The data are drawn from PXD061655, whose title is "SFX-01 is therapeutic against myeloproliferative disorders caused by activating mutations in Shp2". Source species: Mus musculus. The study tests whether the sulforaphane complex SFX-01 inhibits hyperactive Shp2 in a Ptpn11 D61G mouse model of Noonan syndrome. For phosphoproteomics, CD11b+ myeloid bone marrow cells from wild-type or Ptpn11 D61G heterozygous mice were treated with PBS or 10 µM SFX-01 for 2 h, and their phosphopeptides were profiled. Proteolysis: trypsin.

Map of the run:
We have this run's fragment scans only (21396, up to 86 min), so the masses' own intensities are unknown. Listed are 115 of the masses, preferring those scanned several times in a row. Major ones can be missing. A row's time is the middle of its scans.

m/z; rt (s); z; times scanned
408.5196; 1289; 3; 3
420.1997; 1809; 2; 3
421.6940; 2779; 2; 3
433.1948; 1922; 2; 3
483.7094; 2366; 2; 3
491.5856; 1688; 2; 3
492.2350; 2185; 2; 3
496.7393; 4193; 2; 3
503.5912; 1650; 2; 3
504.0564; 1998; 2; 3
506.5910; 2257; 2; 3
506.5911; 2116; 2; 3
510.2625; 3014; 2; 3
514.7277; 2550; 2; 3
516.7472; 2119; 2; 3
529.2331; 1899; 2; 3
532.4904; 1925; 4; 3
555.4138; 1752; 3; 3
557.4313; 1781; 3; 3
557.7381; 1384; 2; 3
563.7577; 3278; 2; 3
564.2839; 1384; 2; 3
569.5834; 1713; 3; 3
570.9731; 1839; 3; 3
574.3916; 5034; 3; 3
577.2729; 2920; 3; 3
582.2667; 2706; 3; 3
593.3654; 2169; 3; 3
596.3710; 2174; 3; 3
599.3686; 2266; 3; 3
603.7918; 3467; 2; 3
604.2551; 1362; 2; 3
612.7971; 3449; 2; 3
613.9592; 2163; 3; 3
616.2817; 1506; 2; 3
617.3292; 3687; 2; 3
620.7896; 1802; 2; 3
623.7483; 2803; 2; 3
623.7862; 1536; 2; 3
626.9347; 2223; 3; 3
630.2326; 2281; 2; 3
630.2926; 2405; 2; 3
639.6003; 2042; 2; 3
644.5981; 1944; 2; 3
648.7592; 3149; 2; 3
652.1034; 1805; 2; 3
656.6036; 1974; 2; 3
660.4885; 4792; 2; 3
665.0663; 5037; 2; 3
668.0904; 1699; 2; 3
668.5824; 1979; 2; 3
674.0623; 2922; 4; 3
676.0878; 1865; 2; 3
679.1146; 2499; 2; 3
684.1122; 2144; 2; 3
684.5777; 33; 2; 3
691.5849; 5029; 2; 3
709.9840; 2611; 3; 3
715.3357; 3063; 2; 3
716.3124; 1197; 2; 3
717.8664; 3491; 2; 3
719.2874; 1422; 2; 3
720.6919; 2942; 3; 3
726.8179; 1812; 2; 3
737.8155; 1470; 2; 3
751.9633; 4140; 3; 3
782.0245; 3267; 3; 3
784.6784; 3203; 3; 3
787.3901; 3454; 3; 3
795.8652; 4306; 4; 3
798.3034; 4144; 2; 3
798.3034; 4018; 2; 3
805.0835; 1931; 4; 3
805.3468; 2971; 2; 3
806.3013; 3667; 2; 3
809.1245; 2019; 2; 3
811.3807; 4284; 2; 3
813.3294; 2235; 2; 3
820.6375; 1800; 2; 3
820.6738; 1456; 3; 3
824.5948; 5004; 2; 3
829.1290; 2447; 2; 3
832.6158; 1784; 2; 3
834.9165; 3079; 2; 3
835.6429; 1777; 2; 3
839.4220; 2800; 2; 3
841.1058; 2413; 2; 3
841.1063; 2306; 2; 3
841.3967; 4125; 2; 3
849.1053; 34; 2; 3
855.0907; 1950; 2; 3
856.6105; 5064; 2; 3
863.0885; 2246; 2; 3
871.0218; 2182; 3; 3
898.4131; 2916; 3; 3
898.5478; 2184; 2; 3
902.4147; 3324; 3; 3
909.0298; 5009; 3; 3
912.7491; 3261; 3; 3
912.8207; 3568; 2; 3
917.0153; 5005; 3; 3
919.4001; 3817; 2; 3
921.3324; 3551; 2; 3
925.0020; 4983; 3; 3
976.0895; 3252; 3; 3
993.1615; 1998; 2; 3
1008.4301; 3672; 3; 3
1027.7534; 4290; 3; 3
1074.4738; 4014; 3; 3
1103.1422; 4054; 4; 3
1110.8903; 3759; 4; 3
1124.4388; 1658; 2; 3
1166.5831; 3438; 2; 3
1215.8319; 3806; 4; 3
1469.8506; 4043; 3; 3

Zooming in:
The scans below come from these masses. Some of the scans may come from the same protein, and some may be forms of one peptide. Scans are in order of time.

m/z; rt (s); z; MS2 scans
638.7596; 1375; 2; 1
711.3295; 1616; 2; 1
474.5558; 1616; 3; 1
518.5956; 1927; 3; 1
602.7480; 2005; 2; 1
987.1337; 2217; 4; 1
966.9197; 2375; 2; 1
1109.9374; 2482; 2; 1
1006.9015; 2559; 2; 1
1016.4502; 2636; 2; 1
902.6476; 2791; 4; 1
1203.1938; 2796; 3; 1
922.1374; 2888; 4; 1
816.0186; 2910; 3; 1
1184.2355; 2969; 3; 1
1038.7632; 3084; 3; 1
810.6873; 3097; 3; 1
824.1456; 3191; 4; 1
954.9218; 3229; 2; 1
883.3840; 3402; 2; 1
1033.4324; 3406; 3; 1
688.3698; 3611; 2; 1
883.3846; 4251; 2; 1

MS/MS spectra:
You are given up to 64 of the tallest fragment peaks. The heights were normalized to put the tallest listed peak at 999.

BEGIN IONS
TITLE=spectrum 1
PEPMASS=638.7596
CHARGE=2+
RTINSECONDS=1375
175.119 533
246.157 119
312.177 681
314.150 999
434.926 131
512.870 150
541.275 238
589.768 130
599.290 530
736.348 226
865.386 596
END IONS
Matched peaks: 175.119 -> y1+ +R, 312.177 -> y2+ +H, 599.290 -> y5+ +SAE, 736.348 -> y6+ +H, 865.386 -> y7+ +E, 314.150 -> b3-H3PO4+, 589.768 -> precursor-H3PO4++
Putative peptide: S(ph)PFEHSAEHR
Posterior probability: 0.99
Other possibilities: none in contention
Protein: Chromodomain-helicase-DNA-binding protein 1 (Chd1, P40201)

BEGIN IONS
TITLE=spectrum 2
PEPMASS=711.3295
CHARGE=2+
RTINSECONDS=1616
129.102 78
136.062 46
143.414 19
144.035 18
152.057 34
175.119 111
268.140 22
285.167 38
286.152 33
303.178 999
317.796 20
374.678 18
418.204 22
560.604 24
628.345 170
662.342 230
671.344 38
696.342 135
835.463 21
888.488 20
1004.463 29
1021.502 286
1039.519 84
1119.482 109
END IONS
Matched peaks: 175.119 -> y1+ +R, 303.178 -> y2+ +Q, 418.204 -> y3+ +D, 628.345 -> y5+ +PL, 1004.463 -> b10+, 1119.482 -> b11+ +D, 285.167 -> y2-H2O+, 286.152 -> y2-NH3+, 696.342 -> b8-H3PO4+, 1021.502 -> b11-H3PO4+, 662.342 -> precursor-H3PO4++
Putative peptide: AASSGPRS(ph)PLDQR
Posterior probability: 0.80
Other possibilities: AAS(ph)SGPRSPLDQR, 0.05; something unlisted, 0.15
The peaks do not settle the modification site.
Protein: Chromodomain-helicase-DNA-binding protein 1 (Chd1, P40201)

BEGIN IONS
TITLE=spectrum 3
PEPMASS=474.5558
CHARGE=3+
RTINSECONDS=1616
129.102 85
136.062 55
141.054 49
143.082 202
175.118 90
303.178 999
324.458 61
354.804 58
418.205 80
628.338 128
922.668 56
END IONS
Matched peaks: 175.118 -> y1+ +R, 303.178 -> y2+ +Q, 418.205 -> y3+ +D, 628.338 -> y5+ +PL, 143.082 -> b2+ +AA
Putative peptide: AASSGPRS(ph)PLDQR
Posterior probability: 0.55
Other possibilities: AASS(ph)GPRSPLDQR, 0.20; AAS(ph)SGPRSPLDQR, 0.15
The peaks do not settle the modification site.
Protein: Chromodomain-helicase-DNA-binding protein 1 (Chd1, P40201)

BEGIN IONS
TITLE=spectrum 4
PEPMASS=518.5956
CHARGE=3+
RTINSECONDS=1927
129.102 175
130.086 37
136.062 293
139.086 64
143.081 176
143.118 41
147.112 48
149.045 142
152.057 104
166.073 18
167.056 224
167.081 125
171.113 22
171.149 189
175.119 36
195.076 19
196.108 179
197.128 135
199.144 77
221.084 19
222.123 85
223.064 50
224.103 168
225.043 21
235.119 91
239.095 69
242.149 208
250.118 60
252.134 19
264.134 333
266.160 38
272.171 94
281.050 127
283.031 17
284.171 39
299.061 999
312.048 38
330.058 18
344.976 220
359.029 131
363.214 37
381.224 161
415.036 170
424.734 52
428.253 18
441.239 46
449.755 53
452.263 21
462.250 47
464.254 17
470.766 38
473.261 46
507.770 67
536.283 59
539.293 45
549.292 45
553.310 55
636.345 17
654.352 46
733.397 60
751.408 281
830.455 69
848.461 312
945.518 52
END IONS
Matched peaks: 147.112 -> y1+ +K, 284.171 -> y2+ +H, 381.224 -> y3+ +P, 452.263 -> y4+ +A, 553.310 -> y5+ +T, 654.352 -> y6+ +T, 751.408 -> y7+ +P, 848.461 -> y8+ +P, 424.734 -> y8++, 945.518 -> y9+ +P, 473.261 -> y9++, 143.081 -> b2+ +AA, 242.149 -> b3+ +V, 129.102 -> y1-H2O+, 130.086 -> y1-NH3+, 266.160 -> y2-H2O+, 363.214 -> y3-H2O+, 536.283 -> y5-NH3+, 636.345 -> y6-H2O+, 733.397 -> y7-H2O+, 830.455 -> y8-H2O+, 464.254 -> y9-H2O++, 507.770 -> y10-H3PO4++
Putative peptide: AAVVTS(ph)PPPTTAPHK
Posterior probability: 0.98
Other possibilities: none in contention
Protein: Alpha-adducin (Add1, Q9QYC0)

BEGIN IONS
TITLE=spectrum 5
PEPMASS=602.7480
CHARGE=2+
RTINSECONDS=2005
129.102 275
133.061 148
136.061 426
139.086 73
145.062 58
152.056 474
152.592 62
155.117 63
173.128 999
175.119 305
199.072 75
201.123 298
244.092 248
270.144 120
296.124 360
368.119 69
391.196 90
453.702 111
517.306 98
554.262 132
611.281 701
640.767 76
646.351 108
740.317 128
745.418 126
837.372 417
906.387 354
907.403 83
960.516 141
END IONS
Matched peaks: 175.119 -> y1+ +R, 391.196 -> y3+ +SE, 554.262 -> y4+ +Y, 611.281 -> y5+ +G, 740.317 -> y6+ +E, 837.372 -> y7+ +P, 201.123 -> b2+ +TV, 368.119 -> b3+ +S(ph), 906.387 -> y8-H3PO4+, 453.702 -> y8-H3PO4++, 270.144 -> b3-H3PO4+, 173.128 -> a2+
Putative peptide: TVS(ph)PEGYSER
Posterior probability: 0.99
Other possibilities: none in contention
Protein: NK-tumor recognition protein (Nktr, P30415)

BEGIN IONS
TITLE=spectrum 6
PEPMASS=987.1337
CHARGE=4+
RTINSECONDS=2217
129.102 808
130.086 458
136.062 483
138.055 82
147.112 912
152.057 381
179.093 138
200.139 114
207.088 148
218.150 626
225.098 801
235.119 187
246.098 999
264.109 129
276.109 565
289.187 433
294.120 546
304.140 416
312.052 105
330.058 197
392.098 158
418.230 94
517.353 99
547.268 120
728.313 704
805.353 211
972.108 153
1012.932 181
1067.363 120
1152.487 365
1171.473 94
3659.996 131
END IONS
Matched peaks: 147.112 -> y1+ +K, 218.150 -> y2+ +A, 289.187 -> y3+ +A, 418.230 -> y4+ +E, 547.268 -> y5+ +E, 805.353 -> y7+ +EE, 728.313 -> y12++, 225.098 -> b2+ +HS, 392.098 -> b3+ +S(ph), 129.102 -> y1-H2O+, 130.086 -> y1-NH3+, 200.139 -> y2-H2O+, 207.088 -> b2-H2O+, 294.120 -> b3-H3PO4+, 1067.363 -> b9-H3PO4+, 235.119 -> PH internal
Putative peptide: HSS(ph)PHQS(ph)EDEEEPRDGPLGEDSERYDEEEEAAK picked at isotope +2
Posterior probability: 0.85
Other possibilities: something unlisted, 0.15
Protein: Glycogen [starch] synthase, muscle (Gys1, Q9Z1E4)

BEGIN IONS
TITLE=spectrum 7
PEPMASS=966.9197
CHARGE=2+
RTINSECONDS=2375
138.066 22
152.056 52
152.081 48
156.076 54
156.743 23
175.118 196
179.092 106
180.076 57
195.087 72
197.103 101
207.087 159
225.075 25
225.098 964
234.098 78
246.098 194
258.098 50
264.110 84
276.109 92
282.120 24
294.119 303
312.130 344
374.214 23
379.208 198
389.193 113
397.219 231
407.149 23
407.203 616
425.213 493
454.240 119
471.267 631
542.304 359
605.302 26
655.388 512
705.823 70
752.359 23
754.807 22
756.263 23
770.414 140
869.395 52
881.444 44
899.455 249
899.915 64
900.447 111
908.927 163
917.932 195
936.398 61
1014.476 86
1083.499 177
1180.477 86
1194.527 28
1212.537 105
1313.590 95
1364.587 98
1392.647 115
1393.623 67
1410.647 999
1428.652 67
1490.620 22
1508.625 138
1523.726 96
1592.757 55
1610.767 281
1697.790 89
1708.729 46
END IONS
Matched peaks: 175.118 -> y1+ +R, 374.214 -> y3+ +AQ, 471.267 -> y4+ +P, 542.304 -> y5+ +A, 655.388 -> y6+ +I, 770.414 -> y7+ +D, 899.455 -> y8+ +E, 1014.476 -> y9+ +D, 1508.625 -> y13+, 1708.729 -> y15+ +SL, 225.098 -> b2+ +HS, 312.130 -> b3+ +S, 425.213 -> b4+ +L, 752.359 -> b7+ +PTE, 454.240 -> y4-NH3+, 881.444 -> y8-H2O+, 1083.499 -> y10-H3PO4+, 1212.537 -> y11-H3PO4+, 1313.590 -> y12-H3PO4+, 1410.647 -> y13-H3PO4+, 1490.620 -> y13-H2O+, 705.823 -> y13-H3PO4++, 1523.726 -> y14-H3PO4+, 1610.767 -> y15-H3PO4+, 1697.790 -> y16-H3PO4+, 207.087 -> b2-H2O+, 294.119 -> b3-H2O+, 407.203 -> b4-H2O+, 605.302 -> b6-H2O+, 936.398 -> b9-H3PO4+, 1180.477 -> b11-H3PO4+, 1364.587 -> b13-H3PO4+, 197.103 -> a2+, 397.219 -> a4+, 917.932 -> precursor-H3PO4++
Putative peptide: HSSLPTES(ph)DEDIAPAQR
Posterior probability: 0.99
Other possibilities: none in contention
Protein: AP-3 complex subunit delta-1 (Ap3d1, O54774)

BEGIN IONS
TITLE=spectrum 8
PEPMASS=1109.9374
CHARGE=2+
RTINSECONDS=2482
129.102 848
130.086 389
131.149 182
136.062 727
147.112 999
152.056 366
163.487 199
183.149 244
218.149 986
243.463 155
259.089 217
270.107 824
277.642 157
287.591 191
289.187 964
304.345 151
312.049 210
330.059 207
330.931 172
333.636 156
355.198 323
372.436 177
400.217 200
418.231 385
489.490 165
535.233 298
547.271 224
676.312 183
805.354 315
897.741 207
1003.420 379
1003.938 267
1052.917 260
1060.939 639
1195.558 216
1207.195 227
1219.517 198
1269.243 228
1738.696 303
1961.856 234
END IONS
Matched peaks: 147.112 -> y1+ +K, 218.149 -> y2+ +A, 289.187 -> y3+ +A, 418.231 -> y4+ +E, 547.271 -> y5+ +E, 676.312 -> y6+ +E, 805.354 -> y7+ +E, 270.107 -> b3+ +DGP, 129.102 -> y1-H2O+, 130.086 -> y1-NH3+, 400.217 -> y4-H2O+, 1738.696 -> y15-H3PO4+, 1060.939 -> precursor-H3PO4++, 259.089 -> EE internal
Putative peptide: DGPLGEDS(ph)ERYDEEEEAAK
Posterior probability: 0.99
Other possibilities: none in contention
Protein: Glycogen [starch] synthase, muscle (Gys1, Q9Z1E4)

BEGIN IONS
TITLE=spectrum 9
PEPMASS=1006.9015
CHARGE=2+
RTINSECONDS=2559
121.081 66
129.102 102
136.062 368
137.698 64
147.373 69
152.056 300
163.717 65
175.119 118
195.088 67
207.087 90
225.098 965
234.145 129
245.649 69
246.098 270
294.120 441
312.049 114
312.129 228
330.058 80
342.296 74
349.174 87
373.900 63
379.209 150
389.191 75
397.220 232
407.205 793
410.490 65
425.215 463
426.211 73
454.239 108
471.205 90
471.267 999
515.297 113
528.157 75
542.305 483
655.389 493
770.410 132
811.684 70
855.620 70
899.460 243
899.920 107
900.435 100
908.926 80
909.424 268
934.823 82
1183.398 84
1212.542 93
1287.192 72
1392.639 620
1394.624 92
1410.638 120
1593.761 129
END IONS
Compared with scan 7, the neutral mass is about 79.96 Da heavier. Shared peaks include that scan's b3+, b4+, y1+, y4+, y5+, y6+, y7+ and y8+.
Matched peaks: 175.119 -> y1+ +R, 471.267 -> y4+ +PAQ, 542.305 -> y5+ +A, 655.389 -> y6+ +I, 770.410 -> y7+ +D, 899.460 -> y8+ +E, 225.098 -> b2+ +HS, 312.129 -> b3+ +S, 425.215 -> b4+ +L, 454.239 -> y4-NH3+, 1212.542 -> y11-H3PO4+, 207.087 -> b2-H2O+, 294.120 -> b3-H2O+, 407.205 -> b4-H2O+, 397.220 -> a4+
Putative peptide: HSSLPT(ph)ES(ph)DEDIAPAQR
Posterior probability: 0.98
Other possibilities: none in contention
Protein: AP-3 complex subunit delta-1 (Ap3d1, O54774)

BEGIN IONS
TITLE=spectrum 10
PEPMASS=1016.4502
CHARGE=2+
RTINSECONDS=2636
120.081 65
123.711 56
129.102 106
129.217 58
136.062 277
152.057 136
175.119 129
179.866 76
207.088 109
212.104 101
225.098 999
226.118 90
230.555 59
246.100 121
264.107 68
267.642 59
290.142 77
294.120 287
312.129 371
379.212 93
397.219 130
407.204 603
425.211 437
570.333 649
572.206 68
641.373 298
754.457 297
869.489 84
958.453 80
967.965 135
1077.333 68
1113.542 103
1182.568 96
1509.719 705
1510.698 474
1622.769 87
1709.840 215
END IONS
Against scan 9, this peptide measures about 19.10 Da heavier. Recurring here: that scan's b2+, b3+ and b4+.
Matched peaks: 570.333 -> y5+, 641.373 -> y6+ +A, 754.457 -> y7+ +I, 869.489 -> y8+ +D, 1113.542 -> y10+ +DE, 225.098 -> b2+ +HS, 312.129 -> b3+ +S, 425.211 -> b4+ +L, 1182.568 -> y11-H3PO4+, 1509.719 -> y14-H3PO4+, 1709.840 -> y16-H3PO4+, 207.088 -> b2-H2O+, 294.120 -> b3-H2O+, 407.204 -> b4-H2O+, 397.219 -> a4+
Putative peptide: HSSLPTES(ph)DEDIAPAQRV
Posterior probability: 0.85
Other possibilities: HSSLPT(ph)ESDEDIAPAQRV, 0.10
The peaks do not settle the modification site.
Protein: AP-3 complex subunit delta-1 (Ap3d1, O54774)

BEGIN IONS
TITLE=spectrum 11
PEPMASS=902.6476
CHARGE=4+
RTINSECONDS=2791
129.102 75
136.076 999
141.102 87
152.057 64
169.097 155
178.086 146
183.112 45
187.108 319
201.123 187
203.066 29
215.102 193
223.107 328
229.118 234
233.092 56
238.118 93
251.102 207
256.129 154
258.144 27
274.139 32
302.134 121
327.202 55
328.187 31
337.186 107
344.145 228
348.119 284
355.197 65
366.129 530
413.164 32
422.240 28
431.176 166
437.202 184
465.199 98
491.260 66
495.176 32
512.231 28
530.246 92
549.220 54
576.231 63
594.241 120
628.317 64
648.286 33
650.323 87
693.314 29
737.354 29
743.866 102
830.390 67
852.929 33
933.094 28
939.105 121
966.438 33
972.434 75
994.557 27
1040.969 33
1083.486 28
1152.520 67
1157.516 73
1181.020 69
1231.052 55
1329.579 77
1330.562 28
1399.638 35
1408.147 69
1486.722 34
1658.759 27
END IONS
Matched peaks: 422.240 -> y3+ +FQK, 1329.579 -> y24++, 251.102 -> b2+ +YS, 366.129 -> b3+ +D, 465.199 -> b4+ +V, 594.241 -> b5+ +E, 693.314 -> b6+ +V, 1083.486 -> b22++, 129.102 -> y1-H2O+, 258.144 -> y2-NH3+, 491.260 -> y4-H3PO4+, 628.317 -> y5-H3PO4+, 994.557 -> y8-H3PO4+, 1486.722 -> y13-H3PO4+, 743.866 -> y13-H3PO4++, 1658.759 -> y15-H3PO4+, 966.438 -> y18-H3PO4++, 1231.052 -> y23-H3PO4++, 1408.147 -> y27-H3PO4++, 233.092 -> b2-H2O+, 348.119 -> b3-H2O+, 576.231 -> b5-H2O+, 223.107 -> a2+, 437.202 -> a4+, 141.102 -> PA-CO internal, 169.097 -> PA internal, 183.112 -> VT-H2O internal, 187.108 -> SV internal, 201.123 -> VT internal, 203.066 -> SD internal, 215.102 -> DV internal, 229.118 -> VE internal, 238.118 -> PAS-H2O internal, 256.129 -> PAS internal, 302.134 -> SDV internal, 328.187 -> VEV internal, 344.145 -> DVE internal, 355.197 -> VPAS internal, 431.176 -> SDVE internal, 136.076 -> imm(Y)
Putative peptide: YSDVEVPASVTGHSFASDGDSGTC(cam)SPLRHS(ph)FQK picked at isotope +2
Posterior probability: 0.65
Other possibilities: YSDVEVPASVTGHSFASDGDS(ph)GTC(cam)SPLRHSFQK picked at isotope +2, 0.15; YSDVEVPASVTGHSFASDGDSGTC(cam)S(ph)PLRHSFQK picked at isotope +2, 0.05
The peaks do not settle the modification site.
Protein: Alpha-adducin (Add1, Q9QYC0)

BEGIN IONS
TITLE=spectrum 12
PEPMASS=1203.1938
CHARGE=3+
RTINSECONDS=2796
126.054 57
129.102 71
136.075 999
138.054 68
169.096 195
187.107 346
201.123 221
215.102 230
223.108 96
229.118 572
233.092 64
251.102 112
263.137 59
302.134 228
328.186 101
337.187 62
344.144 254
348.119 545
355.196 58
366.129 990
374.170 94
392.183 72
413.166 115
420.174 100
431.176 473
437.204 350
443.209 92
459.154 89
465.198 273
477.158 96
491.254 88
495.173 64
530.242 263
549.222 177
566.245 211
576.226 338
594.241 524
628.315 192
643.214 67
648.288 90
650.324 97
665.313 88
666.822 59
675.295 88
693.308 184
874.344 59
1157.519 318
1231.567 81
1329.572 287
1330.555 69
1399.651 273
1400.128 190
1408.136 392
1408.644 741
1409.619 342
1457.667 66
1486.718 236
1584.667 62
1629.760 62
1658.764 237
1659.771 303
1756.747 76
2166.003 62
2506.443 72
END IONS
Matched peaks: 1756.747 -> y15+, 1329.572 -> y24++, 251.102 -> b2+ +YS, 366.129 -> b3+ +D, 465.198 -> b4+ +V, 594.241 -> b5+ +E, 693.308 -> b6+ +V, 129.102 -> y1-H2O+, 628.315 -> y5-H3PO4+, 1486.718 -> y13-H3PO4+, 1658.764 -> y15-H3PO4+, 1408.136 -> y27-H3PO4++, 1457.667 -> y28-H3PO4++, 233.092 -> b2-H2O+, 348.119 -> b3-H2O+, 576.226 -> b5-H2O+, 675.295 -> b6-H2O+, 1629.760 -> b16-H2O+, 223.108 -> a2+, 437.204 -> a4+, 566.245 -> a5+, 665.313 -> a6+, 169.096 -> PA internal, 187.107 -> SV internal, 201.123 -> VT internal, 215.102 -> DV internal, 229.118 -> VE internal, 302.134 -> SDV internal, 328.186 -> VEV internal, 344.144 -> DVE internal, 355.196 -> VPAS internal, 431.176 -> SDVE internal, 136.075 -> imm(Y), 1408.644 -> y27-H3PO4++ isotope, 1659.771 -> y15-H3PO4+ isotope
Putative peptide: YSDVEVPASVTGHSFASDGDSGTC(cam)SPLRHS(ph)FQK picked at isotope +2
Posterior probability: 0.60
Other possibilities: YSDVEVPASVTGHSFASDGDSGTC(cam)S(ph)PLRHSFQK picked at isotope +2, 0.20; something unlisted, 0.20
The peaks do not settle the modification site.
Protein: Alpha-adducin (Add1, Q9QYC0), if the peptide is right

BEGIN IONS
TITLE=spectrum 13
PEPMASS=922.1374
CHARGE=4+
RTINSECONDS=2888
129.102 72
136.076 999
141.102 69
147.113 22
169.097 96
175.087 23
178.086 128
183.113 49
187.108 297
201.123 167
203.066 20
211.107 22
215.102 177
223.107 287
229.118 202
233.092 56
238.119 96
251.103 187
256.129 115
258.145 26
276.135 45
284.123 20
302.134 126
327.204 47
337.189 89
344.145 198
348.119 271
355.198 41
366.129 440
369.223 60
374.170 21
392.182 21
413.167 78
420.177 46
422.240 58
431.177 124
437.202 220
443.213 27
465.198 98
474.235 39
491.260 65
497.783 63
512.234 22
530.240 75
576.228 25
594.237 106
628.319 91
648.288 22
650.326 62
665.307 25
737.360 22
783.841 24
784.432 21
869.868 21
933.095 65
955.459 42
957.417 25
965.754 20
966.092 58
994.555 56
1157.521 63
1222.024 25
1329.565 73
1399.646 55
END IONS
Matched peaks: 147.113 -> y1+ +K, 422.240 -> y3+ +FQ, 251.103 -> b2+ +YS, 366.129 -> b3+ +D, 465.198 -> b4+ +V, 594.237 -> b5+ +E, 129.102 -> y1-H2O+, 258.145 -> y2-NH3+, 491.260 -> y4-H3PO4+, 628.319 -> y5-H3PO4+, 994.555 -> y8-H3PO4+, 497.783 -> y8-H3PO4++, 783.841 -> y13-H3PO4++, 869.868 -> y15-H3PO4++, 233.092 -> b2-H2O+, 348.119 -> b3-H2O+, 576.228 -> b5-H2O+, 223.107 -> a2+, 437.202 -> a4+, 141.102 -> PA-CO internal, 169.097 -> PA internal, 183.113 -> VT-H2O internal, 187.108 -> SV internal, 201.123 -> VT internal, 203.066 -> SD internal, 211.107 -> VE-H2O internal, 215.102 -> DV internal, 229.118 -> VE internal, 238.119 -> PAS-H2O internal, 256.129 -> PAS internal, 276.135 -> FQ internal, 284.123 -> SDV-H2O internal, 302.134 -> SDV internal, 344.145 -> DVE internal, 355.198 -> VPAS internal, 431.177 -> SDVE internal, 443.213 -> DVEV internal, 136.076 -> imm(Y)
Putative peptide: YSDVEVPASVTGHSFASDGDSGTC(cam)S(ph)PLRHS(ph)FQK
Posterior probability: 0.65
Other possibilities: YSDVEVPASVTGHSFASDGDS(ph)GTC(cam)SPLRHS(ph)FQK, 0.15; something unlisted, 0.20
The peaks do not settle the modification site.
Protein: Alpha-adducin (Add1, Q9QYC0), if the peptide is right

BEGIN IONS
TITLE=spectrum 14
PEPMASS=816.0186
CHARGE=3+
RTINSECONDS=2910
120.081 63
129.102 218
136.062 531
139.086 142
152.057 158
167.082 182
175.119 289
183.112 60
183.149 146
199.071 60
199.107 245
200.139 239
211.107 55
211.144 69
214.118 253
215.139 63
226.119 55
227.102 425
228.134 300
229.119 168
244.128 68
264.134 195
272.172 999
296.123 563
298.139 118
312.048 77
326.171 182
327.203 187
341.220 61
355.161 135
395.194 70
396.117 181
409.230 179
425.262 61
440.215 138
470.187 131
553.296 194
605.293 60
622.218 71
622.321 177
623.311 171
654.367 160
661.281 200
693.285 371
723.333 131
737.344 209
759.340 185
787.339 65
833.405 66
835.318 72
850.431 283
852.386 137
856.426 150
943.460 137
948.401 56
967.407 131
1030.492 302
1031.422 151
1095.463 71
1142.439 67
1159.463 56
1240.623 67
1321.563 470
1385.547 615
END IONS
Matched peaks: 175.119 -> y1+ +R, 272.172 -> y2+ +P, 409.230 -> y3+ +H, 787.339 -> y6+ +C(cam)M(ox)A, 1031.422 -> y8+ +DE, 1159.463 -> y9+ +Q, 1385.547 -> y11+ +PE, 693.285 -> y11++, 229.119 -> b2+ +LD, 396.117 -> b3+ +S(ph), 622.218 -> b5+ +PE, 835.318 -> b7+ +VN, 948.401 -> b8+ +I, 723.333 -> y6-CH4SO+, 967.407 -> y8-CH4SO+, 1095.463 -> y9-CH4SO+, 1142.439 -> y9-NH3+, 1321.563 -> y11-CH4SO+, 661.281 -> y11-CH4SO++, 211.107 -> b2-H2O+, 298.139 -> b3-H3PO4+, 395.194 -> b4-H3PO4+, 623.311 -> b6-H3PO4+, 737.344 -> b7-H3PO4+, 850.431 -> b8-H3PO4+, 326.171 -> PEV internal, 327.203 -> VNI internal, 341.220 -> NII internal, 355.161 -> PEQ internal, 440.215 -> PEVN internal, 470.187 -> PEQD internal, 553.296 -> PEVNI internal
Putative peptide: LDS(ph)PEVNIIPEQDEC(cam)M(ox)AHPR
Posterior probability: 0.99
Other possibilities: none in contention
Protein: NK-tumor recognition protein (Nktr, P30415)

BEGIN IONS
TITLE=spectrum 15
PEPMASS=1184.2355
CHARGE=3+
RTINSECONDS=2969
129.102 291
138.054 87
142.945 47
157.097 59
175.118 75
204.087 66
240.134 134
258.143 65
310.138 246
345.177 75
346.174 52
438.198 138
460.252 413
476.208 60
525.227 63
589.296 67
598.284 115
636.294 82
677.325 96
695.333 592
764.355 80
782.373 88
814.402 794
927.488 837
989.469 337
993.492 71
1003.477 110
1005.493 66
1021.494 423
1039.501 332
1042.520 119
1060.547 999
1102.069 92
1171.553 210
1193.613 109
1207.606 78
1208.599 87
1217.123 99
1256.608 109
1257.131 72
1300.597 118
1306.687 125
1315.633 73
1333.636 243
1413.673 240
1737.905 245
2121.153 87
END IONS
Matched peaks: 175.118 -> y1+ +R, 460.252 -> y4+ +PTS, 589.296 -> y5+ +E, 814.402 -> y7+ +PQ, 927.488 -> y8+ +L, 1042.520 -> y9+ +D, 1171.553 -> y10+ +E, 1300.597 -> y11+ +E, 1413.673 -> y12+ +L, 1737.905 -> y15+ +PVK, 1060.547 -> y19++, 1256.608 -> y22++ +PNT(ph), 258.143 -> b2+ +EK, 345.177 -> b3+ +S, 782.373 -> b7+, 1039.501 -> b10+ +SAV, 346.174 -> y3-NH3+, 1102.069 -> y20-H3PO4++, 1207.606 -> y22-H3PO4++, 1257.131 -> y23-H3PO4++, 240.134 -> b2-H2O+, 636.294 -> b6-H2O+, 764.355 -> b7-H2O+, 1021.494 -> b10-H2O+, 1333.636 -> b13-H3PO4+, 310.138 -> PPD internal, 438.198 -> PPDQ internal, 525.227 -> PPDQS internal, 598.284 -> PDQSAV internal
Putative peptide: EKSPPDQSAVPNT(ph)PPSTPVKLEEDLPQEPTSR
Posterior probability: 0.95
Other possibilities: none in contention
Protein: Alpha-adducin (Add1, Q9QYC0)

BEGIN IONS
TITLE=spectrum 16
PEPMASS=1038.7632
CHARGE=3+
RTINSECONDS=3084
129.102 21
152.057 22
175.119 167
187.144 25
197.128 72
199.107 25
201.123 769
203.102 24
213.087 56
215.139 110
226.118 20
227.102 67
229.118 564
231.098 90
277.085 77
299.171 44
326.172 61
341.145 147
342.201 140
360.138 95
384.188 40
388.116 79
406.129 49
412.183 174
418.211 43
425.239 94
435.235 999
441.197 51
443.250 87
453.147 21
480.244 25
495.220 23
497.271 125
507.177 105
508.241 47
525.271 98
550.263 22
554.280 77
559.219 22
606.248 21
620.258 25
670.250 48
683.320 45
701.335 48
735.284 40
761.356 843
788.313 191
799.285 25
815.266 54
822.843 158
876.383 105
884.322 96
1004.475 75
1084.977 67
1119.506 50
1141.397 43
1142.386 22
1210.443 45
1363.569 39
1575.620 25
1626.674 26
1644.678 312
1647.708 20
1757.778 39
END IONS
Matched peaks: 175.119 -> y1+ +R, 435.235 -> y3+ +PY, 550.263 -> y4+ +D, 761.356 -> y6+ +PN, 876.383 -> y7+ +D, 1004.475 -> y8+ +K, 1119.506 -> y9+ +D, 1363.569 -> y11+ +ED, 229.118 -> b2+ +DI, 342.201 -> b3+ +I, 443.250 -> b4+ +T, 701.335 -> b6+ +EE, 418.211 -> y3-NH3+, 1644.678 -> y14-H3PO4+, 822.843 -> y14-H3PO4++, 1084.977 -> y19-H3PO4++, 425.239 -> b4-H2O+, 554.280 -> b5-H2O+, 683.320 -> b6-H2O+, 201.123 -> a2+, 187.144 -> IT-CO internal, 197.128 -> IT-H2O internal, 199.107 -> PE-CO internal, 203.102 -> TE-CO internal, 213.087 -> DP internal, 215.139 -> IT internal, 227.102 -> PE internal, 231.098 -> TE internal, 277.085 -> EM(ox) internal, 299.171 -> NAL internal, 341.145 -> PEN internal, 360.138 -> TEE internal, 388.116 -> EEM(ox)-H2O internal, 406.129 -> EEM(ox) internal, 412.183 -> PENA internal, 507.177 -> TEEM(ox) internal
Putative peptide: DIITEEM(ox)PENALPS(ph)DEDDKDPNDPYR
Posterior probability: 0.99
Other possibilities: none in contention
Protein: AP-3 complex subunit delta-1 (Ap3d1, O54774)

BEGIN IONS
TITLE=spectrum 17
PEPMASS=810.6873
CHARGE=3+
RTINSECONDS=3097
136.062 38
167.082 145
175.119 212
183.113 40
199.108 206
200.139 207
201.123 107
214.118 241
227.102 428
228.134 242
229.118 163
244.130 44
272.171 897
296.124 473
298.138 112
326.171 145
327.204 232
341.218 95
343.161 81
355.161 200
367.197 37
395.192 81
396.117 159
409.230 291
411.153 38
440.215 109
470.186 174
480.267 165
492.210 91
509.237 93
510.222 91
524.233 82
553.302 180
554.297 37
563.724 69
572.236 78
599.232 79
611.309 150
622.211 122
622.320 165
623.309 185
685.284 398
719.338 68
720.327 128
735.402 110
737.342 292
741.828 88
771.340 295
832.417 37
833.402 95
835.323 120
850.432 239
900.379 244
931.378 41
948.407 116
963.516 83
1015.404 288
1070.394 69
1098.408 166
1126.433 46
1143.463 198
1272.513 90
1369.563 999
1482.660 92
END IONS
Compared with scan 14, this peptide measures about 15.99 Da lighter. Shared peaks include scan 14's b2+, b3+, b5+, b7+, b8+, y1+, y2+ and y3+. Moved by the same mass, divided by the ion's charge: that scan's y6+ to 771.340, y9+ to 1143.463, y11+ to 1369.563, y11++ to 685.284.
Matched peaks: 175.119 -> y1+ +R, 272.171 -> y2+ +P, 409.230 -> y3+ +H, 480.267 -> y4+ +A, 611.309 -> y5+ +M, 771.340 -> y6+ +C(cam), 900.379 -> y7+ +E, 1015.404 -> y8+ +D, 1143.463 -> y9+ +Q, 572.236 -> y9++, 1272.513 -> y10+ +E, 1369.563 -> y11+ +P, 685.284 -> y11++, 741.828 -> y12++ +I, 229.118 -> b2+ +LD, 396.117 -> b3+ +S(ph), 622.211 -> b5+ +PE, 835.323 -> b7+ +VN, 948.407 -> b8+ +I, 1126.433 -> y9-NH3+, 563.724 -> y9-NH3++, 298.138 -> b3-H3PO4+, 395.192 -> b4-H3PO4+, 524.233 -> b5-H3PO4+, 623.309 -> b6-H3PO4+, 737.342 -> b7-H3PO4+, 850.432 -> b8-H3PO4+, 931.378 -> b8-NH3+, 963.516 -> b9-H3PO4+, 201.123 -> a2+, 199.108 -> PE-CO internal, 200.139 -> NI-CO internal, 214.118 -> VN internal, 227.102 -> PE internal, 228.134 -> NI internal, 326.171 -> PEV internal, 327.204 -> VNI internal, 341.218 -> NII internal, 343.161 -> EVN internal, 355.161 -> PEQ internal, 440.215 -> PEVN internal, 470.186 -> PEQD internal, 553.302 -> PEVNI internal, 599.232 -> PEQDE internal
Putative peptide: LDS(ph)PEVNIIPEQDEC(cam)MAHPR
Posterior probability: 0.99
Other possibilities: none in contention
Protein: NK-tumor recognition protein (Nktr, P30415)

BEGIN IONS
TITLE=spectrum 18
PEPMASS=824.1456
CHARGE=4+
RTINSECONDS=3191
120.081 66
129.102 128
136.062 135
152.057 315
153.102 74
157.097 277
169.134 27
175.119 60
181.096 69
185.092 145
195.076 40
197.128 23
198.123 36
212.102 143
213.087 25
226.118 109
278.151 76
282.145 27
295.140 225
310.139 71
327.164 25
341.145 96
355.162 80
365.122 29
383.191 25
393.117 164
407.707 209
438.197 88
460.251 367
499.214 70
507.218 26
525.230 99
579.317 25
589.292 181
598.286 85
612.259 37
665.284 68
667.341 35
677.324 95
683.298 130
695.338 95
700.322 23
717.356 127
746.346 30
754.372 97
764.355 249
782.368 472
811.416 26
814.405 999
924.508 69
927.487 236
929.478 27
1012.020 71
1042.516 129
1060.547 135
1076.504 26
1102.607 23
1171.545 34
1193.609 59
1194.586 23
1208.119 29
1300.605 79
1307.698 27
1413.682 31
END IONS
Against scan 15, this peptide measures about 257.13 Da lighter. Recurring here: that scan's y5+, y7+, y8+, y9+, y10+, y11+, y12+ and y19++. Moved by the same mass: scan 15's b7+ to 525.230 (b5+ here), b10+ to 782.368 (b8+ here).
Matched peaks: 175.119 -> y1+ +R, 460.251 -> y4+ +PTS, 589.292 -> y5+ +E, 717.356 -> y6+ +Q, 814.405 -> y7+ +P, 407.707 -> y7++, 927.487 -> y8+ +L, 1042.516 -> y9+ +D, 1171.545 -> y10+ +E, 1300.605 -> y11+ +E, 1413.682 -> y12+ +L, 1012.020 -> y18++, 1060.547 -> y19++ +P, 185.092 -> b2+ +SP, 282.145 -> b3+ +P, 525.230 -> b5+ +DQ, 612.259 -> b6+ +S, 683.298 -> b7+ +A, 782.368 -> b8+ +V, 700.322 -> y6-NH3+, 507.218 -> b5-H2O+, 665.284 -> b7-H2O+, 764.355 -> b8-H2O+, 1076.504 -> b11-H3PO4+, 157.097 -> a2+, 754.372 -> a8+, 169.134 -> VP-CO internal, 197.128 -> VP internal, 198.123 -> PQ-CO internal, 212.102 -> PN internal, 213.087 -> PD internal, 226.118 -> PQ internal, 310.139 -> PPD internal, 341.145 -> PDQ internal, 355.162 -> PQE internal, 383.191 -> PPST internal, 393.117 -> PNT(ph) internal, 438.197 -> PPDQ internal, 499.214 -> PDQSA internal, 579.317 -> PPSTPV internal, 598.286 -> PDQSAV internal
Putative peptide: SPPDQSAVPNT(ph)PPSTPVKLEEDLPQEPTSR
Posterior probability: 0.98
Other possibilities: none in contention
Protein: Alpha-adducin (Add1, Q9QYC0)

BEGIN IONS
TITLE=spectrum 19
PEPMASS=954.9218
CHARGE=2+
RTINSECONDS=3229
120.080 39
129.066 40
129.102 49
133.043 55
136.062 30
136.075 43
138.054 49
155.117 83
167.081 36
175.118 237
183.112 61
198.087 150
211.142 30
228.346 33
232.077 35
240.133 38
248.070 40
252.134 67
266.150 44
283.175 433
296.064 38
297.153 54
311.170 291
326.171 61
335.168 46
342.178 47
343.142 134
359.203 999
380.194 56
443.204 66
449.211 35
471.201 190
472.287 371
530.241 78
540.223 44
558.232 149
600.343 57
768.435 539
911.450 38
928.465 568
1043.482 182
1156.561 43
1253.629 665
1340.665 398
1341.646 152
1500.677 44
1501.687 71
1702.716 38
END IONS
Matched peaks: 175.118 -> y1+ +R, 359.203 -> y3+ +PS, 472.287 -> y4+ +L, 600.343 -> y5+ +Q, 768.435 -> y7+ +PA, 928.465 -> y8+ +C(cam), 1043.482 -> y9+ +D, 1253.629 -> y11+ +PL, 1340.665 -> y12+ +S, 129.066 -> b2+ +AG, 296.064 -> b3+ +S(ph), 342.178 -> y3-NH3+, 198.087 -> b3-H3PO4+, 311.170 -> b4-H3PO4+, 471.201 -> b5-H3PO4+, 558.232 -> b6-H3PO4+, 211.142 -> PL internal, 248.070 -> C(cam)S internal, 297.153 -> PAQ internal, 326.171 -> PLD internal, 133.043 -> imm(C(cam))
Putative peptide: AGS(ph)LC(cam)SPLDC(cam)PAQLPSR
Posterior probability: 0.99
Other possibilities: none in contention
Protein: Phosphoinositide 3-kinase regulatory subunit 5 (Pik3r5, Q5SW28)

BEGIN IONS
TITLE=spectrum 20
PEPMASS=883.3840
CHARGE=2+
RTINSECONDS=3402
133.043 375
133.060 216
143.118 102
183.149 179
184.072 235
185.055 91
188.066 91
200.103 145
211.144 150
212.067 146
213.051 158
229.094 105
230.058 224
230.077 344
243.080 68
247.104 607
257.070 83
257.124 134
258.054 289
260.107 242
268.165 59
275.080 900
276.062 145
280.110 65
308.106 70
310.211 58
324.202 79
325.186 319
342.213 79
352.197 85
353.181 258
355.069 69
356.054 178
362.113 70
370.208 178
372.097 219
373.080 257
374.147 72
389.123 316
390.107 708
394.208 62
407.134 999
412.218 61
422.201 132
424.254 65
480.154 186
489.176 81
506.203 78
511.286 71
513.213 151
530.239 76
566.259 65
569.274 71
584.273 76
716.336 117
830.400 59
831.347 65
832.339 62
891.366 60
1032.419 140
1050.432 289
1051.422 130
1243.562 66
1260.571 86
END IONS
Matched peaks: 133.060 -> y1+ +N, 247.104 -> y2+ +N, 407.134 -> y3+ +C(cam), 506.203 -> y4+ +V, 716.336 -> y6+ +PL, 200.103 -> b2+ +QA, 257.124 -> b3+ +G, 370.208 -> b4+ +I, 530.239 -> b5+ +C(cam), 1050.432 -> b11+, 1260.571 -> b13+ +PL, 229.094 -> y2-H2O+, 230.077 -> y2-NH3+, 389.123 -> y3-H2O+, 390.107 -> y3-NH3+, 489.176 -> y4-NH3+, 352.197 -> b4-H2O+, 353.181 -> b4-NH3+, 513.213 -> b5-NH3+, 831.347 -> b8-H2O+, 1032.419 -> b11-H2O+, 342.213 -> a4+, 183.149 -> PL-CO internal, 211.144 -> PL internal, 260.107 -> VC(cam) internal, 268.165 -> GPL internal, 275.080 -> C(cam)N internal, 280.110 -> C(cam)F-CO internal, 308.106 -> C(cam)F internal, 310.211 -> PLV internal, 325.186 -> GGPL internal, 374.147 -> VC(cam)N internal, 480.154 -> C(cam)FGD internal, 133.043 -> imm(C(cam))
Putative peptide: QAGIC(cam)FGDSGGPLVC(cam)NN
Posterior probability: 0.99
Other possibilities: none in contention
Protein: Neutrophil elastase (Elane, Q3UP87)

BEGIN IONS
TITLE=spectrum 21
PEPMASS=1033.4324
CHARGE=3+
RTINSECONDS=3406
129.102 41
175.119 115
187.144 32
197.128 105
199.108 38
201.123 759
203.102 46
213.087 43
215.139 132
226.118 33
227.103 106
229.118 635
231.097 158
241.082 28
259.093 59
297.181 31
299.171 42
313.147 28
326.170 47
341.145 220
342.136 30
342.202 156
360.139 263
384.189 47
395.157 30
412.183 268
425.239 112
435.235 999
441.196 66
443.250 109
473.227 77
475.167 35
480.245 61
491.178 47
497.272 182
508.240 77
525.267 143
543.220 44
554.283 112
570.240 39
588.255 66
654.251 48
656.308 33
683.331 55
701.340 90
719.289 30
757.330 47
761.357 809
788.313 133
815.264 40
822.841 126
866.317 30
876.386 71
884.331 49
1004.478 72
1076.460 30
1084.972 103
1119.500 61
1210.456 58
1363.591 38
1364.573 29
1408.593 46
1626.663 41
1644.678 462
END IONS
Against scan 16, the neutral mass is about 15.99 Da lighter. The peaks in common include that scan's b4+, b6+, y1+, y3+, y6+, y7+, y8+ and y9+.
Matched peaks: 175.119 -> y1+ +R, 435.235 -> y3+ +PY, 761.357 -> y6+ +PND, 876.386 -> y7+ +D, 1004.478 -> y8+ +K, 1119.500 -> y9+ +D, 229.118 -> b2+ +DI, 342.202 -> b3+ +I, 443.250 -> b4+ +T, 701.340 -> b6+ +EE, 1644.678 -> y14-H3PO4+, 822.841 -> y14-H3PO4++, 1084.972 -> y19-H3PO4++, 425.239 -> b4-H2O+, 554.283 -> b5-H2O+, 683.331 -> b6-H2O+, 201.123 -> a2+, 187.144 -> IT-CO internal, 197.128 -> IT-H2O internal, 199.108 -> PE-CO internal, 203.102 -> TE-CO internal, 213.087 -> DP internal, 215.139 -> IT internal, 227.103 -> PE internal, 231.097 -> TE internal, 241.082 -> EE-H2O internal, 259.093 -> EE internal, 299.171 -> NAL internal, 341.145 -> PEN internal, 360.139 -> TEE internal, 412.183 -> PENA internal, 473.227 -> ITEE internal, 491.178 -> TEEM internal, 525.267 -> PENAL internal
Putative peptide: DIITEEMPENALPS(ph)DEDDKDPNDPYR
Posterior probability: 0.99
Other possibilities: none in contention
Protein: AP-3 complex subunit delta-1 (Ap3d1, O54774)

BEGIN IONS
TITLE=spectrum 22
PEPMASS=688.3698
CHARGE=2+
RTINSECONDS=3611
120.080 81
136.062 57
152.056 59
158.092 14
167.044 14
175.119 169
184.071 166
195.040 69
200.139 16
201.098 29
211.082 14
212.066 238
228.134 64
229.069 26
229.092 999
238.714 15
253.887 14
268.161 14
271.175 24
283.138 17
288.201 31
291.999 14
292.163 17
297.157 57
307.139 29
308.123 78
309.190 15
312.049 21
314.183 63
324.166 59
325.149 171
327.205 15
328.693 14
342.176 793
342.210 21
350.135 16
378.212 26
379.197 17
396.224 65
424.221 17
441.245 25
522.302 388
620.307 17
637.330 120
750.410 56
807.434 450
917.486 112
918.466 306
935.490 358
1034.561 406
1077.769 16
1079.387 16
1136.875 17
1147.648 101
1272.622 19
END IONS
Matched peaks: 175.119 -> y1+ +R, 288.201 -> y2+ +I, 522.302 -> y4+ +SF, 637.330 -> y5+ +D, 750.410 -> y6+ +I, 807.434 -> y7+ +G, 935.490 -> y8+ +Q, 1034.561 -> y9+ +V, 1147.648 -> y10+ +L, 229.092 -> b2+ +NN, 342.176 -> b3+ +L, 441.245 -> b4+ +V, 158.092 -> y1-NH3+, 271.175 -> y2-NH3+, 620.307 -> y5-NH3+, 917.486 -> y8-H2O+, 918.466 -> y8-NH3+, 211.082 -> b2-H2O+, 212.066 -> b2-NH3+, 324.166 -> b3-H2O+, 325.149 -> b3-NH3+, 424.221 -> b4-NH3+, 201.098 -> a2+, 314.183 -> a3+, 200.139 -> NL-CO internal, 228.134 -> NL internal, 327.205 -> NLV internal, 350.135 -> DSF internal, 120.080 -> imm(F)
Putative peptide: NNLVQGIDSFIR
Posterior probability: 0.99
Other possibilities: none in contention
Protein: Neutrophil elastase (Elane, Q3UP87)

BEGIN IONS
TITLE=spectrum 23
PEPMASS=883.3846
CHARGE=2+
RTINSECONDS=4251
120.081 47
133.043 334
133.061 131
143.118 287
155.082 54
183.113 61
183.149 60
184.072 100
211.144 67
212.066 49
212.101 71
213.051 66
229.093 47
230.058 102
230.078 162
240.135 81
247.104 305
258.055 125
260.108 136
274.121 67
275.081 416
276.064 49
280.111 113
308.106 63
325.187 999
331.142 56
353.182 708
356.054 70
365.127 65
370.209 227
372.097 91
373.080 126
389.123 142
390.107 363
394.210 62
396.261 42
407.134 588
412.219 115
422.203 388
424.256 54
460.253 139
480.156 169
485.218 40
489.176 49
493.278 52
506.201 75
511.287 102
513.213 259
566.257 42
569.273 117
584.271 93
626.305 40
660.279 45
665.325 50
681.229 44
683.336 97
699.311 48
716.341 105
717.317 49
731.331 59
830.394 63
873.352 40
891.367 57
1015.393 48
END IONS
The same precursor as scan 20, but 14 min later. Shared peaks include scan 20's b4+, y1+, y2+, y3+, y4+ and y6+.
Matched peaks: 133.061 -> y1+ +N, 247.104 -> y2+ +N, 407.134 -> y3+ +C(cam), 506.201 -> y4+ +V, 716.341 -> y6+ +PL, 370.209 -> b4+, 229.093 -> y2-H2O+, 230.078 -> y2-NH3+, 389.123 -> y3-H2O+, 390.107 -> y3-NH3+, 489.176 -> y4-NH3+, 699.311 -> y6-NH3+, 353.182 -> b4-NH3+, 513.213 -> b5-NH3+, 660.279 -> b6-NH3+, 212.101 -> GGP internal, 325.187 -> GGPL internal, 331.142 -> GIC(cam) internal, 365.127 -> C(cam)FG internal, 480.156 -> C(cam)FGD internal, 120.081 -> imm(F), 133.043 -> imm(C(cam))
Putative peptide: QAGIC(cam)FGDSGGPLVC(cam)NN
Posterior probability: 0.90
Other possibilities: none in contention
Protein: Neutrophil elastase (Elane, Q3UP87)

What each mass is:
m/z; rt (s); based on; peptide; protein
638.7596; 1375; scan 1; S(ph)PFEHSAEHR; Chd1
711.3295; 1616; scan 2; AASSGPRS(ph)PLDQR (site uncertain); Chd1
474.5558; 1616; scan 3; AASSGPRS(ph)PLDQR (site uncertain); Chd1
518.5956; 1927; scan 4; AAVVTS(ph)PPPTTAPHK; Add1
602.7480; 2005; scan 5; TVS(ph)PEGYSER; Nktr
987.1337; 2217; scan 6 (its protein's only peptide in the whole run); HSS(ph)PHQS(ph)EDEEEPRDGPLGEDSERYDEEEEAAK picked at isotope +2; Gys1 (rests on one peptide)
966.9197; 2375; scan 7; HSSLPTES(ph)DEDIAPAQR; Ap3d1
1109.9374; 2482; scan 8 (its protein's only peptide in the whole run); DGPLGEDS(ph)ERYDEEEEAAK; Gys1 (rests on one peptide)
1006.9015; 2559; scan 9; HSSLPT(ph)ES(ph)DEDIAPAQR; Ap3d1
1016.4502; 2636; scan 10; HSSLPTES(ph)DEDIAPAQRV (site uncertain); Ap3d1
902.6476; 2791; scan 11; YSDVEVPASVTGHSFASDGDSGTC(cam)SPLRHS(ph)FQK picked at isotope +2 (site uncertain); Add1
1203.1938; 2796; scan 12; YSDVEVPASVTGHSFASDGDSGTC(cam)SPLRHS(ph)FQK picked at isotope +2 (uncertain); Add1, if the peptide is right
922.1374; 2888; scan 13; YSDVEVPASVTGHSFASDGDSGTC(cam)S(ph)PLRHS(ph)FQK (uncertain); Add1, if the peptide is right
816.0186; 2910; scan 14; LDS(ph)PEVNIIPEQDEC(cam)M(ox)AHPR; Nktr
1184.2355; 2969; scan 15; EKSPPDQSAVPNT(ph)PPSTPVKLEEDLPQEPTSR; Add1
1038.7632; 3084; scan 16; DIITEEM(ox)PENALPS(ph)DEDDKDPNDPYR; Ap3d1
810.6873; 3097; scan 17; LDS(ph)PEVNIIPEQDEC(cam)MAHPR; Nktr
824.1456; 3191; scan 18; SPPDQSAVPNT(ph)PPSTPVKLEEDLPQEPTSR; Add1
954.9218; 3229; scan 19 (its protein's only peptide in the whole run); AGS(ph)LC(cam)SPLDC(cam)PAQLPSR; Pik3r5 (rests on one peptide)
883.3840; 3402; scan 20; QAGIC(cam)FGDSGGPLVC(cam)NN; Elane
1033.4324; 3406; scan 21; DIITEEMPENALPS(ph)DEDDKDPNDPYR; Ap3d1
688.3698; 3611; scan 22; NNLVQGIDSFIR; Elane
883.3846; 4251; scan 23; QAGIC(cam)FGDSGGPLVC(cam)NN; Elane

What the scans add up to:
- Scans 1, 2 and 3: 2 peptides of Chromodomain-helicase-DNA-binding protein 1 (Chd1, P40201). These scans cover residues 1671-1683 and 1690-1699 of its 1711 residues.
- Scans 4, 11, 15 and 18: 4 peptides of Alpha-adducin (Add1, Q9QYC0). These scans cover residues 7-21, 407-439 and 598-629 of its 735 residues. Scans 12 and 13 may belong here too.
- Scans 5, 14 and 17: 2 peptides of NK-tumor recognition protein (Nktr, P30415). These scans cover residues 253-262 and 1146-1165 of its 1453 residues.
- Scans 6 and 8: 2 peptides of Glycogen [starch] synthase, muscle (Gys1, Q9Z1E4). These scans cover residues 651-683 of its 738 residues.
- Scans 7, 9, 10, 16 and 21: 3 peptides of AP-3 complex subunit delta-1 (Ap3d1, O54774). These scans cover residues 753-796 of its 1199 residues.
- Scans 20, 22 and 23: 2 peptides of Neutrophil elastase (Elane, Q3UP87). These scans cover residues 194-220 of its 265 residues.